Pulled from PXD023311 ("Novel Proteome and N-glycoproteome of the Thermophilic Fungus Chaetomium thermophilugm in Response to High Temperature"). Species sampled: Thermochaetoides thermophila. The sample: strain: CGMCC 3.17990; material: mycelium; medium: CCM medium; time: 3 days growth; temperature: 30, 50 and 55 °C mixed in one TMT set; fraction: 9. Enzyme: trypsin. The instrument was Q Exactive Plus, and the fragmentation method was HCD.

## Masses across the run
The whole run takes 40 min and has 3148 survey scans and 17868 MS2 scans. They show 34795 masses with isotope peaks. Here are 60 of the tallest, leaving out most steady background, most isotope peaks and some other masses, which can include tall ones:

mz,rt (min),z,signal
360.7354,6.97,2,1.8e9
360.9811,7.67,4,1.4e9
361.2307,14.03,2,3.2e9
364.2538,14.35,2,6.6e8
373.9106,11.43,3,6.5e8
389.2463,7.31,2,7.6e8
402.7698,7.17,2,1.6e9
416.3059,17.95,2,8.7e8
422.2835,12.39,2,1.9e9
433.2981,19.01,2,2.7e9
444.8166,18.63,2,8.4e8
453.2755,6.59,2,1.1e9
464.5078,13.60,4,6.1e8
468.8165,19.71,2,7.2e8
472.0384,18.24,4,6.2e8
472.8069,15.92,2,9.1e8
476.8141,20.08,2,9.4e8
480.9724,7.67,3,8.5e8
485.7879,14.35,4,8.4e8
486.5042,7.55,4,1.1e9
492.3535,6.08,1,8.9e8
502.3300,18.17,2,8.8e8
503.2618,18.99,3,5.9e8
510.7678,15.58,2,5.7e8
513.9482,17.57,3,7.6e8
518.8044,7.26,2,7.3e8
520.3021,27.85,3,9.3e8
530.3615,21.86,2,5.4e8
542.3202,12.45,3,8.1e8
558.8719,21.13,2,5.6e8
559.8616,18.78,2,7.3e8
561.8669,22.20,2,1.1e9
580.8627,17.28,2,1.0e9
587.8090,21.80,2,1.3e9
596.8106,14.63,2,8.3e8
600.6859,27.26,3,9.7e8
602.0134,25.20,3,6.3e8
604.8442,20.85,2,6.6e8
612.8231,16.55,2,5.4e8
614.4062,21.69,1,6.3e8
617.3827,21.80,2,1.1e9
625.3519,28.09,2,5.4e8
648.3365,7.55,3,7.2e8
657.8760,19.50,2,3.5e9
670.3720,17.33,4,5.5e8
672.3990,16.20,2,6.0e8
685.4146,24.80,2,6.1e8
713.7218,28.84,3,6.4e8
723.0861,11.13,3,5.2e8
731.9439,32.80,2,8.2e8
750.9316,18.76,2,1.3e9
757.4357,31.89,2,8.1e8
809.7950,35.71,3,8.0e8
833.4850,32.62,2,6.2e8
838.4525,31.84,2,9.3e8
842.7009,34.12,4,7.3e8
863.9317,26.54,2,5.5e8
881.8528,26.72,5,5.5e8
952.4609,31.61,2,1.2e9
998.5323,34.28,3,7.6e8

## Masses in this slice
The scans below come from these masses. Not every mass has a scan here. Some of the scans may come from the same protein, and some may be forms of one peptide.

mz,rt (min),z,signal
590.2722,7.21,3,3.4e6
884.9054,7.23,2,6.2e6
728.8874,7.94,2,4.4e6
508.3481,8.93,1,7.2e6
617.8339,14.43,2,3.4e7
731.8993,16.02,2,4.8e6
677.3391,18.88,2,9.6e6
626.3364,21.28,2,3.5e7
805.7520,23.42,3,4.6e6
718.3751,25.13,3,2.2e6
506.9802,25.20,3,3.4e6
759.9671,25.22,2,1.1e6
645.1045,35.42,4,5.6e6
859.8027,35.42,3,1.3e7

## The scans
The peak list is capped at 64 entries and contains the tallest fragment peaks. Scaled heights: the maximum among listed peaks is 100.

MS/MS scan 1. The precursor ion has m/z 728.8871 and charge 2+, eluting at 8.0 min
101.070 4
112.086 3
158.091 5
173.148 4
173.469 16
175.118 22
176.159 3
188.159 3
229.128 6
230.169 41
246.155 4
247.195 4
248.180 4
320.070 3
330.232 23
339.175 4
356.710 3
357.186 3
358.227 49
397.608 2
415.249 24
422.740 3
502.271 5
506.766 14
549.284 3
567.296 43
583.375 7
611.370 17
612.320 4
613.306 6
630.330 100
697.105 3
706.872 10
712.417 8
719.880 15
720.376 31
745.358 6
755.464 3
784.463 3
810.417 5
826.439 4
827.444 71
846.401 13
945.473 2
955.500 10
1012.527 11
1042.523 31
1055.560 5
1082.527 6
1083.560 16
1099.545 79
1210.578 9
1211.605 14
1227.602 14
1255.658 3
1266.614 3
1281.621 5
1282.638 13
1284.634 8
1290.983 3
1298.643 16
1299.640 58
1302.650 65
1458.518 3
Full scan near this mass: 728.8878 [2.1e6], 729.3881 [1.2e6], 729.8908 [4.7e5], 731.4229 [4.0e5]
Best match: [TMT6plex]-QGPVTDQGAQAR
Confidence in the match: firm, 99%
From: Uncharacterized protein (CTHT_0006630, G0RYG7, Chaetomium thermophilum)
Ions assigned: Q immonium (101.07) | R-17 immonium (112.09) | y1-17 (158.09) | y1 (175.12) | y2-17 (229.13) | cleaved tag (230.17) | y2 (246.16) | a1 (330.23) | y3-17 (357.19) | b1 (358.23) | b2 (415.25) | y5 (502.27) | a4 (583.38) | b4 (611.37) | y6-17 (613.31) | y6 (630.33) | b5 (712.42) | parent-18^2+ (719.88) | parent-17^2+ (720.38) | y7 (745.36) | b6-17 (810.42) | b6 (827.44) | y8 (846.40) | y9 (945.47) | b7 (955.50) | b8 (1012.53) | y10 (1042.52) | a9 (1055.56) | y11-17 (1082.53) | b9 (1083.56) | y11 (1099.55)

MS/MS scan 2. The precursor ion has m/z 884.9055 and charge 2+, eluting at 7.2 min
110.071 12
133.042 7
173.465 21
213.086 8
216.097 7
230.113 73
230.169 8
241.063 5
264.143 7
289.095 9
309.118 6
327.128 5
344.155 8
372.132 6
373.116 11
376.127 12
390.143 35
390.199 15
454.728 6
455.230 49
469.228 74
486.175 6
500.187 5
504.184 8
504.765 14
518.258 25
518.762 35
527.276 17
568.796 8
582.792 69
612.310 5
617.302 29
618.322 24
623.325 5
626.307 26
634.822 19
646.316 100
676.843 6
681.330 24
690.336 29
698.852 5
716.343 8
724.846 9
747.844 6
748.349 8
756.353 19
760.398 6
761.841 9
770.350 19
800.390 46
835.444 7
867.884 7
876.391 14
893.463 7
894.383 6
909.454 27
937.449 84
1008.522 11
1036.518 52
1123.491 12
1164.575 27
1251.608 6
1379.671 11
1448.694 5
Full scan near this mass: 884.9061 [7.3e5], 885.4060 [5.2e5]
Best match: [TMT6plex]-C[Carbamidomethyl]QQPGHVQSQC[Carbamidomethyl]PN
Confidence in the match: firm, 99%
From: DNA-binding protein hexbp-like protein (CTHT_0063610, G0SEG0, Chaetomium thermophilum)
Ions assigned: H immonium (110.07) | C(cam) immonium (133.04) | y2-17 (213.09) | QS internal (216.10) | y2 (230.11) | cleaved tag (230.17) | QC[Carbamidomethyl] internal (289.10) | QSQ internal (344.16) | y3-18 (372.13) | y3-17 (373.12) | SQC[Carbamidomethyl] internal (376.13) | y3 (390.14) | b1 (390.20) | b6^2+ (469.23) | QSQC[Carbamidomethyl] internal (504.18) | b2 (518.26) | b7^2+ (518.76) | b8^2+ (582.79) | b9-18^2+ (617.30) | a3 (618.32) | b9^2+ (626.31) | b3 (646.32) | b10-18^2+ (681.33) | b10^2+ (690.34) | b11-17^2+ (761.84) | b11^2+ (770.35) | b5 (800.39) | parent-17^2+ (876.39) | a6 (909.45) | b6 (937.45) | a7 (1008.52) | b7 (1036.52) | y10 (1123.49) | b8 (1164.58) | b9 (1251.61) | b10 (1379.67)

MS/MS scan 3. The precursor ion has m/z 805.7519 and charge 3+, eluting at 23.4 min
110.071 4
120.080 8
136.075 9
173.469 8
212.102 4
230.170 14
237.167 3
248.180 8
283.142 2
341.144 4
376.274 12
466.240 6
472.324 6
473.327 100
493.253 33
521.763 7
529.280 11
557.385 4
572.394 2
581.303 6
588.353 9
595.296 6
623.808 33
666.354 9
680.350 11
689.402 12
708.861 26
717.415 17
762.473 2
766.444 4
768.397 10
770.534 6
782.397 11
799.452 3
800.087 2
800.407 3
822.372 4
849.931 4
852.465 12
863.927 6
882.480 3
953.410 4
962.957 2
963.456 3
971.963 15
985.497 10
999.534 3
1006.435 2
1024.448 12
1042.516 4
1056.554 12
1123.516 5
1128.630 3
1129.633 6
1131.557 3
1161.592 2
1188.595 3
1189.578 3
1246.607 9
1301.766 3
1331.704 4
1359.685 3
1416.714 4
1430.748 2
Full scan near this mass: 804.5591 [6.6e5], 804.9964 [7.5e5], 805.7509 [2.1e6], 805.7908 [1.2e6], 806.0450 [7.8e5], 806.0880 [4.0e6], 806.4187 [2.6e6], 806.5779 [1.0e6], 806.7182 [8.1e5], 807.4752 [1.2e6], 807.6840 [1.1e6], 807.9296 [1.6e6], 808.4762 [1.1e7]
Best match: [TMT6plex]-RGQNNADGFGIGFYTDPK[TMT6plex]
Confidence in the match: firm, 99%
From: Amidophosphoribosyltransferase-like protein (CTHT_0065840, G0SGC6, Chaetomium thermophilum)
Ions assigned: F immonium (120.08) | Y immonium (136.08) | cleaved tag (230.17) | y2^2+ (237.17) | y1 (376.27) | y2 (473.33) | b7^2+ (493.25) | b8^2+ (521.76) | y3 (588.35) | b9^2+ (595.30) | b10^2+ (623.81) | b11^2+ (680.35) | y4 (689.40) | b12^2+ (708.86) | b13^2+ (782.40) | y5 (852.47) | b14^2+ (863.93) | b16-18^2+ (962.96) | b16-17^2+ (963.46) | b16^2+ (971.96) | b7 (985.50) | y6 (999.53) | b8 (1042.52) | y7 (1056.55) | a9 (1161.59) | b9 (1189.58) | b10 (1246.61) | a11 (1331.70) | b11 (1359.69) | b12 (1416.71) | y11 (1430.75)

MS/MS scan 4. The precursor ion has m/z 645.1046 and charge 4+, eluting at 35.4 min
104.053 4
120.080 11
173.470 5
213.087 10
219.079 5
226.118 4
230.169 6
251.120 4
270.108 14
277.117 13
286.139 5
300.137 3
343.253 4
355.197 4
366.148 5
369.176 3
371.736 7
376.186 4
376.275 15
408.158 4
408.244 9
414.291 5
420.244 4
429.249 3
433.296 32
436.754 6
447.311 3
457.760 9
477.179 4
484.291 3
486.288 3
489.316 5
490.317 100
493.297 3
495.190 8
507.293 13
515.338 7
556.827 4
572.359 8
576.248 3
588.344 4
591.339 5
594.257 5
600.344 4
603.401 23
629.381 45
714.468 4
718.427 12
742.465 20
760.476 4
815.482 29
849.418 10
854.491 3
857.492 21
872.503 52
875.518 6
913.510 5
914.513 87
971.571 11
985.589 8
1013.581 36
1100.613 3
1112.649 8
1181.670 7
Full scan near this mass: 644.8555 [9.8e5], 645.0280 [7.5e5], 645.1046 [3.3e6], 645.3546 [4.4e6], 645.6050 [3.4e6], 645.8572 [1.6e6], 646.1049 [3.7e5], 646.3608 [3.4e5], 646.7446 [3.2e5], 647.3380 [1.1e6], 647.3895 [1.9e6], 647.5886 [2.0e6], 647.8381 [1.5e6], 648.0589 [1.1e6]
Best match: [TMT6plex]-LATGGLDGVVSMFEVGPDLGGK[TMT6plex]
Confidence in the match: firm, 99%
From: Putative dynein intermediate chain protein (CTHT_0056990, G0SCF1, Chaetomium thermophilum)
Ions assigned: M immonium (104.05) | F immonium (120.08) | PD internal (213.09) | SM internal (219.08) | cleaved tag (230.17) | GPD internal (270.11) | FE internal (277.12) | GLD internal (286.14) | b1 (343.25) | SMF internal (366.15) | VGPD internal (369.18) | FEV internal (376.19) | y1 (376.28) | MFE internal (408.16) | y6^2+ (408.24) | b2 (414.29) | y2 (433.30) | y7^2+ (436.75) | y8^2+ (486.29) | y3 (490.32) | SMFE internal (495.19) | b3 (515.34) | b4 (572.36) | y4 (603.40) | b5 (629.38) | a6 (714.47) | y5 (718.43) | b6 (742.47) | y6 (815.48) | y7-18 (854.49) | b7 (857.49) | y7 (872.50) | b8 (914.51) | y8 (971.57) | a9 (985.59) | b9 (1013.58) | y9 (1100.61) | b10 (1112.65) | b11-18 (1181.67)

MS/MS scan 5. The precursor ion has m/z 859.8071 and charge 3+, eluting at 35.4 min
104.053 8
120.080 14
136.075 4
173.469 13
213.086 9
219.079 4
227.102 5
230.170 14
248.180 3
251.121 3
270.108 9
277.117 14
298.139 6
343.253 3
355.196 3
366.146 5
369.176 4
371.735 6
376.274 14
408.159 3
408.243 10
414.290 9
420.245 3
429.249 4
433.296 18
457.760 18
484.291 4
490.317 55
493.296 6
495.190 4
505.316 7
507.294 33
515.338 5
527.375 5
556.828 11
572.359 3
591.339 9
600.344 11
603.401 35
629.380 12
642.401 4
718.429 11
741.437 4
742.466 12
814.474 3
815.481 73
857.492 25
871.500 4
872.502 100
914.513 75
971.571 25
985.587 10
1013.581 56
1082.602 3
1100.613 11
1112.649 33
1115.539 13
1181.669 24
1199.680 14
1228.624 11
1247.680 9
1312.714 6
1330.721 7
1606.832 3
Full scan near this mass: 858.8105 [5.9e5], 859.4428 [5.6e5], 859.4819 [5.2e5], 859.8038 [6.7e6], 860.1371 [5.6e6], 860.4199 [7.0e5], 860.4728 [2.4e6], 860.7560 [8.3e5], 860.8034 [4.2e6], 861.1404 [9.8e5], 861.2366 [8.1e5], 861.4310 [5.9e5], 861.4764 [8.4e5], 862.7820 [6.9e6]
Same neutral mass as scan 4, at another charge and at about the same time. Shared peaks include scan 4's y3, y4, y5, y6, y6^2+, y7, y8 and y9.
Best match: [TMT6plex]-LATGGLDGVVSMFEVGPDLGGK[TMT6plex]
Confidence in the match: firm, 99%
From: Putative dynein intermediate chain protein (CTHT_0056990, G0SCF1, Chaetomium thermophilum)
Ions assigned: M immonium (104.05) | F immonium (120.08) | PD internal (213.09) | SM internal (219.08) | cleaved tag (230.17) | GPD internal (270.11) | FE internal (277.12) | b1 (343.25) | SMF internal (366.15) | VGPD internal (369.18) | y1 (376.27) | MFE internal (408.16) | y6^2+ (408.24) | b2 (414.29) | y2 (433.30) | y3 (490.32) | SMFE internal (495.19) | b3 (515.34) | b4 (572.36) | y4 (603.40) | b5 (629.38) | y5 (718.43) | b6 (742.47) | y6 (815.48) | b7 (857.49) | y7 (872.50) | b8 (914.51) | y8 (971.57) | a9 (985.59) | b9 (1013.58) | y9-18 (1082.60) | y9 (1100.61) | b10 (1112.65) | b11-18 (1181.67) | b11 (1199.68) | y10 (1247.68) | b12-18 (1312.71) | b12 (1330.72) | b14 (1606.83)

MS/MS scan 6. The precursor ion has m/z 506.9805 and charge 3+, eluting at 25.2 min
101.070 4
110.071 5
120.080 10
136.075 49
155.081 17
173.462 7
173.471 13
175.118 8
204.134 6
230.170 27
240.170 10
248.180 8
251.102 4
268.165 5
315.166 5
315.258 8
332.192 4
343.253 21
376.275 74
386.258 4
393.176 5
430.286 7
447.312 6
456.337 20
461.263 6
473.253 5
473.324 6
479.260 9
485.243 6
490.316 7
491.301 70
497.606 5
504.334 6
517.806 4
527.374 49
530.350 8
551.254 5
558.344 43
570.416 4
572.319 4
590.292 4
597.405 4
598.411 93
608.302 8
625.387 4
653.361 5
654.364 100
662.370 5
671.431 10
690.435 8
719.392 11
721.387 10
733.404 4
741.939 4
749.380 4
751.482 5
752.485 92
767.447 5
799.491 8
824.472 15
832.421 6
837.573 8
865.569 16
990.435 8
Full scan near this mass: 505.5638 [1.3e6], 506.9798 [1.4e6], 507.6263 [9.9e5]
Best match: [TMT6plex]-IIAAPGIYDK[TMT6plex]
Confidence in the match: firm, 99%
From: aldehyde dehydrogenase (NAD(+)) (CTHT_0012800, G0S195, Chaetomium thermophilum)
Ions assigned: Y immonium (136.08) | PG internal (155.08) | cleaved tag (230.17) | PGI internal (268.17) | a1 (315.26) | b1 (343.25) | y1 (376.28) | b2 (456.34) | y6^2+ (461.26) | y2 (491.30) | b3 (527.37) | a4 (570.42) | b4 (598.41) | y3 (654.36) | b6 (752.49) | y4 (767.45) | y5 (824.47) | a7 (837.57) | b7 (865.57)

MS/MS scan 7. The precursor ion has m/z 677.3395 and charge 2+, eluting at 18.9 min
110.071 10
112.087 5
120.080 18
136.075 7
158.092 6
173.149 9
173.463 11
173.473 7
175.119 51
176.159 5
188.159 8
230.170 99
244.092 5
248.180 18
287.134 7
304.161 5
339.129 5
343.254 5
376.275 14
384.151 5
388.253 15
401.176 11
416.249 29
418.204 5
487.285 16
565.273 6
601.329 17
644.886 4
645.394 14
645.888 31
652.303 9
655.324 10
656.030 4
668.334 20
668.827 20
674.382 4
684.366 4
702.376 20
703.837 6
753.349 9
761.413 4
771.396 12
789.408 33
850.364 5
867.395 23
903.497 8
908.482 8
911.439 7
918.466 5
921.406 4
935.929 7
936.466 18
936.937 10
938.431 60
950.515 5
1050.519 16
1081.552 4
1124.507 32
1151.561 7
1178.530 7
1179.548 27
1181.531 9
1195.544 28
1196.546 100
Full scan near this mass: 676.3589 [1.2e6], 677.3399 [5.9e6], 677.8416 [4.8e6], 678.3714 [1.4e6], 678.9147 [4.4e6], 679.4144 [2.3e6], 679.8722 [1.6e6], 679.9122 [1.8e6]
Best match: [TMT6plex]-WANTSFNER
Confidence in the match: firm, 99%
From: aldehyde dehydrogenase (NAD(+)) (CTHT_0012800, G0S195, Chaetomium thermophilum)
Ions assigned: R-17 immonium (112.09) | F immonium (120.08) | y1-17 (158.09) | y1 (175.12) | cleaved tag (230.17) | NE internal (244.09) | y2-17 (287.13) | y2 (304.16) | a1 (388.25) | y3-17 (401.18) | b1 (416.25) | y3 (418.20) | b2 (487.29) | y4 (565.27) | b3 (601.33) | y5 (652.30) | parent-18^2+ (668.33) | parent-17^2+ (668.83) | a4 (674.38) | b4-18 (684.37) | b4 (702.38) | y6 (753.35) | a5 (761.41) | b5-18 (771.40) | b5 (789.41) | y7-17 (850.36) | y7 (867.40) | b6-18 (918.47) | y8-17 (921.41) | y8 (938.43) | b7 (1050.52)

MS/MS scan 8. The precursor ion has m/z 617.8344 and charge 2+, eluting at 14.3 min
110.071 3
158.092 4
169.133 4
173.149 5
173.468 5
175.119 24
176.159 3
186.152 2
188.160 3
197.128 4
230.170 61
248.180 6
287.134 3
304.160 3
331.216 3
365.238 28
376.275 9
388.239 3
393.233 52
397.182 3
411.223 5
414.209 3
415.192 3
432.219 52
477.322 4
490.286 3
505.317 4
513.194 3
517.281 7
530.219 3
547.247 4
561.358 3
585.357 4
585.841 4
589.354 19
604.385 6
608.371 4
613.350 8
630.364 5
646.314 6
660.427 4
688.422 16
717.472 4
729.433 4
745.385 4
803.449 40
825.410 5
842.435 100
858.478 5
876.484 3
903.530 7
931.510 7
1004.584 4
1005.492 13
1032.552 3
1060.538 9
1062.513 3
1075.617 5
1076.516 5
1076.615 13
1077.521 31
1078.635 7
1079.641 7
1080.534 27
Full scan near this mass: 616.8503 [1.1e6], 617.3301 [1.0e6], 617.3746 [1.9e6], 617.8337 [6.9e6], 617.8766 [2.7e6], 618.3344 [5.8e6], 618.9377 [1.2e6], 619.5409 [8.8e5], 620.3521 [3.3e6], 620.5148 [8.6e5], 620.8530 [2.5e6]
Best match: [TMT6plex]-YPVVDQER
Confidence in the match: firm, 99%
From: aldehyde dehydrogenase (NAD(+)) (CTHT_0012800, G0S195, Chaetomium thermophilum)
Ions assigned: y1-17 (158.09) | PV-28 internal (169.13) | y1 (175.12) | PV internal (197.13) | cleaved tag (230.17) | y2-17 (287.13) | y2 (304.16) | a1 (365.24) | b1 (393.23) | PVVD internal (411.22) | y3-18 (414.21) | y3-17 (415.19) | y3 (432.22) | b2 (490.29) | y4-17 (530.22) | y4 (547.25) | a3 (561.36) | b3 (589.35) | y5 (646.31) | a4 (660.43) | b4 (688.42) | y6 (745.39) | b5 (803.45) | y7-17 (825.41) | y7 (842.44) | b6 (931.51)

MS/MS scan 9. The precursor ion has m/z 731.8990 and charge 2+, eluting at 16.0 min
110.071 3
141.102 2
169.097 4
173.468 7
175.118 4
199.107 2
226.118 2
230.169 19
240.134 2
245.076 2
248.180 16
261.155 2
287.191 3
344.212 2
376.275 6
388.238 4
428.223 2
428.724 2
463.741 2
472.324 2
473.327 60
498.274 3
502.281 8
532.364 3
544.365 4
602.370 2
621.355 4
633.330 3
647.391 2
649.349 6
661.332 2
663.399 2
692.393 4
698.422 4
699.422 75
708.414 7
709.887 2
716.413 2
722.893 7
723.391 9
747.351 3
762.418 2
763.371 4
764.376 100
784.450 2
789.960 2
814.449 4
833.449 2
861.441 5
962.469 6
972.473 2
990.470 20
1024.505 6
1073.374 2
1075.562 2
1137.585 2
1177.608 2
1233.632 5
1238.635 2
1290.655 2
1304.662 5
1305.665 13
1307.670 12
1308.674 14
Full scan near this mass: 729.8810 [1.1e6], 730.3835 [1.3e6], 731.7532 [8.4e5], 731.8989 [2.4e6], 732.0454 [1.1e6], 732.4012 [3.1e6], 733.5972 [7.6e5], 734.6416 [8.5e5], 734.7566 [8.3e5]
Best match: [TMT6plex]-GTNFDPEPK[TMT6plex]
Confidence in the match: firm, 99%
From: Putative chromatin structure-remodeling complex protein (CTHT_0044130, G0S909, Chaetomium thermophilum)
Ions assigned: cleaved tag (230.17) | b1 (287.19) | y1 (376.28) | b2 (388.24) | y2 (473.33) | b3 (502.28) | y3 (602.37) | a4 (621.36) | b4 (649.35) | y4 (699.42) | parent-18^2+ (722.89) | parent-17^2+ (723.39) | b5-17 (747.35) | b5 (764.38) | y5 (814.45) | a7 (962.47) | b7 (990.47) | y7 (1075.56)

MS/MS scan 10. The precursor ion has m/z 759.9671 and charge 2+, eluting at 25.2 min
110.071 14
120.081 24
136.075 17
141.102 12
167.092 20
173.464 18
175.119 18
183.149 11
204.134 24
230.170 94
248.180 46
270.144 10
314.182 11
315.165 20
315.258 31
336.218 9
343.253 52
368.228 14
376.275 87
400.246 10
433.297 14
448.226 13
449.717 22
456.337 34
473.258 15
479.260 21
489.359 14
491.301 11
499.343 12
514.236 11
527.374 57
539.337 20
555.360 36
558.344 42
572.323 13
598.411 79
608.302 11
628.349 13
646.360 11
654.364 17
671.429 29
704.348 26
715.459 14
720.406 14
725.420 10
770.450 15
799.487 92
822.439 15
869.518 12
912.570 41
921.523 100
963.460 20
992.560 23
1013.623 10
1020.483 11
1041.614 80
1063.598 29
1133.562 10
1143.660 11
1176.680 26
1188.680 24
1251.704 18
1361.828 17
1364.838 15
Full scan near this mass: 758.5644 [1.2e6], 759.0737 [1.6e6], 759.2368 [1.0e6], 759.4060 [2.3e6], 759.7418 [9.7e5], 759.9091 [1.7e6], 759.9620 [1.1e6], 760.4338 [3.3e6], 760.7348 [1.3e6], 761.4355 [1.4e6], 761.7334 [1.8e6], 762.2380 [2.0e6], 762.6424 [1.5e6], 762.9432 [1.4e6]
The same neutral mass as scan 6, at another charge and at about the same time. Shared peaks include that scan's b1, b2, b3, b4, y1, y2 and y3.
Best match: [TMT6plex]-IIAAPGIYDK[TMT6plex]
Confidence in the match: firm, 99%
From: aldehyde dehydrogenase (NAD(+)) (CTHT_0012800, G0S195, Chaetomium thermophilum)
Ions assigned: Y immonium (136.08) | cleaved tag (230.17) | a1 (315.26) | b1 (343.25) | y1 (376.28) | b2 (456.34) | y2 (491.30) | b3 (527.37) | b4 (598.41) | y3 (654.36) | y6 (921.52) | y7 (992.56) | y8 (1063.60) | b9 (1143.66) | y9 (1176.68)

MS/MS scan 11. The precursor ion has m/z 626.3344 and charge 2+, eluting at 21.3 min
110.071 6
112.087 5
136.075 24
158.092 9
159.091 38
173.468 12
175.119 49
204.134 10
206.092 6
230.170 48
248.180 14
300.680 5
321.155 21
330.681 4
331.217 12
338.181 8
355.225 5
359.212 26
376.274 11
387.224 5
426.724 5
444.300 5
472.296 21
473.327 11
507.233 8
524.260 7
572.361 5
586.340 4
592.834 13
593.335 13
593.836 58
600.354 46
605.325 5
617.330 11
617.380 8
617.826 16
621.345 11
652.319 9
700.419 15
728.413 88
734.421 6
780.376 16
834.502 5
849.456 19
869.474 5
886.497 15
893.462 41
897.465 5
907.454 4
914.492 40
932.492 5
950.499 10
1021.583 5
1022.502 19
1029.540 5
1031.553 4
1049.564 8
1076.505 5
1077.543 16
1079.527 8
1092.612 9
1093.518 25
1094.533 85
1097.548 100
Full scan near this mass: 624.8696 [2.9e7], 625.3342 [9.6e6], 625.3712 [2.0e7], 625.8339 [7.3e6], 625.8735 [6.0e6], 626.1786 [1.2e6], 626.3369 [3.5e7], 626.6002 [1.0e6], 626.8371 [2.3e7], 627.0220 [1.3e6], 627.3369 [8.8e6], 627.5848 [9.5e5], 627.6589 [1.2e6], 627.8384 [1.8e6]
Best match: [TMT6plex]-ELQQWYR
Confidence in the match: firm, 99%
From: Calcium-binding protein NCS-1 (CTHT_0030160, G0S3P8, Chaetomium thermophilum)
Ions assigned: R-17 immonium (112.09) | Y immonium (136.08) | y1-17 (158.09) | W immonium (159.09) | y1 (175.12) | cleaved tag (230.17) | y2-17 (321.16) | a1 (331.22) | y2 (338.18) | b1 (359.21) | a2 (444.30) | b2 (472.30) | y3-17 (507.23) | y3 (524.26) | a3 (572.36) | b3 (600.35) | parent-18^2+ (617.33) | parent-17^2+ (617.83) | y4 (652.32) | a4 (700.42) | b4 (728.41) | y5 (780.38) | a5 (886.50) | y6 (893.46) | b5-17 (897.47) | b5 (914.49)

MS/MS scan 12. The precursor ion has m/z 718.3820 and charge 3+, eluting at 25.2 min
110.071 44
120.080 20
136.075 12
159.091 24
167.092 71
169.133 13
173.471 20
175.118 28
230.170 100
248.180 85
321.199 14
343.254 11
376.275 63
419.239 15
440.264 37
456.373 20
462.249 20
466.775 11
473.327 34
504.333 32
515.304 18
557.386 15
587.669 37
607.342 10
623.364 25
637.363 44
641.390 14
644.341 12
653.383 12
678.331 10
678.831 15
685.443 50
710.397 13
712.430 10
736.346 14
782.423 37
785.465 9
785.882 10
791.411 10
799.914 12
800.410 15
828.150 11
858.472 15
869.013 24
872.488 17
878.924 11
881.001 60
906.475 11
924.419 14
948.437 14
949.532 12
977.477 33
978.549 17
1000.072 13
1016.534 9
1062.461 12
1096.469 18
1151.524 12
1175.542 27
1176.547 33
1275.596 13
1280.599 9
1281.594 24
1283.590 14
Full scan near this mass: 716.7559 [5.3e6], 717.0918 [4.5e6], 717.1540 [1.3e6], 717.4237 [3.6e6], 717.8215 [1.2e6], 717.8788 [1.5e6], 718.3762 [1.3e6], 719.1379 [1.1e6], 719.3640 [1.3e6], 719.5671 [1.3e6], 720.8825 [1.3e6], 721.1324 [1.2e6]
Best match: [TMT6plex]-TLLQH[Carbamidomethyl]VLDNQEQIC[Carbamidomethyl]R
Confidence in the match: tentative, 40%
Runners-up: other [tentative, 60%]
From: aldehyde dehydrogenase (NAD(+)) (CTHT_0012800, G0S195, Chaetomium thermophilum), if the peptide is right
Ions assigned: H immonium (110.07) | y1 (175.12) | cleaved tag (230.17) | b5^2+ (440.26) | b3 (557.39) | b4 (685.44) | y8 (1062.46) | y9 (1175.54) | y9 13C (1176.55)

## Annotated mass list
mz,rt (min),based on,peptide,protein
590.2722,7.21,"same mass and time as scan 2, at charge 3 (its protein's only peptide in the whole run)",[TMT6plex]-C[Carbamidomethyl]QQPGHVQSQC[Carbamidomethyl]PN,DNA-binding protein hexbp-like protein (G0SEG0) (rests on one peptide)
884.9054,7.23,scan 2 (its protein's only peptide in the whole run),[TMT6plex]-C[Carbamidomethyl]QQPGHVQSQC[Carbamidomethyl]PN,DNA-binding protein hexbp-like protein (G0SEG0) (rests on one peptide)
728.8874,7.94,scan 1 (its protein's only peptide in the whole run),[TMT6plex]-QGPVTDQGAQAR,Uncharacterized protein (G0RYG7) (rests on one peptide)
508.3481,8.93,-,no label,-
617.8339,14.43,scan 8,[TMT6plex]-YPVVDQER,aldehyde dehydrogenase (NAD(+)) (G0S195)
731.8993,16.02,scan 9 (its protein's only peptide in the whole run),[TMT6plex]-GTNFDPEPK[TMT6plex],Putative chromatin structure-remodeling complex protein (G0S909) (rests on one peptide)
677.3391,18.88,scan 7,[TMT6plex]-WANTSFNER,aldehyde dehydrogenase (NAD(+)) (G0S195)
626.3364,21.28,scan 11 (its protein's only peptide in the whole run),[TMT6plex]-ELQQWYR,Calcium-binding protein NCS-1 (G0S3P8) (rests on one peptide)
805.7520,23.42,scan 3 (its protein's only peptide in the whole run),[TMT6plex]-RGQNNADGFGIGFYTDPK[TMT6plex],Amidophosphoribosyltransferase-like protein (G0SGC6) (rests on one peptide)
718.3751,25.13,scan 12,[TMT6plex]-TLLQH[Carbamidomethyl]VLDNQEQIC[Carbamidomethyl]R (only a guess),"aldehyde dehydrogenase (NAD(+)) (G0S195), if the peptide is right"
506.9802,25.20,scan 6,[TMT6plex]-IIAAPGIYDK[TMT6plex],aldehyde dehydrogenase (NAD(+)) (G0S195)
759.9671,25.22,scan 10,[TMT6plex]-IIAAPGIYDK[TMT6plex],aldehyde dehydrogenase (NAD(+)) (G0S195)
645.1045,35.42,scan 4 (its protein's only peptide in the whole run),[TMT6plex]-LATGGLDGVVSMFEVGPDLGGK[TMT6plex],Putative dynein intermediate chain protein (G0SCF1) (rests on one peptide)
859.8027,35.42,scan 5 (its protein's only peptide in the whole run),[TMT6plex]-LATGGLDGVVSMFEVGPDLGGK[TMT6plex],Putative dynein intermediate chain protein (G0SCF1) (rests on one peptide)

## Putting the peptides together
- Scans 6, 7, 8 and 10: 3 peptides of aldehyde dehydrogenase (NAD(+)) (CTHT_0012800, G0S195, Chaetomium thermophilum). These scans cover residues 122-130, 363-372 and 570-577 of its 608 residues. Scan 12 may belong here too.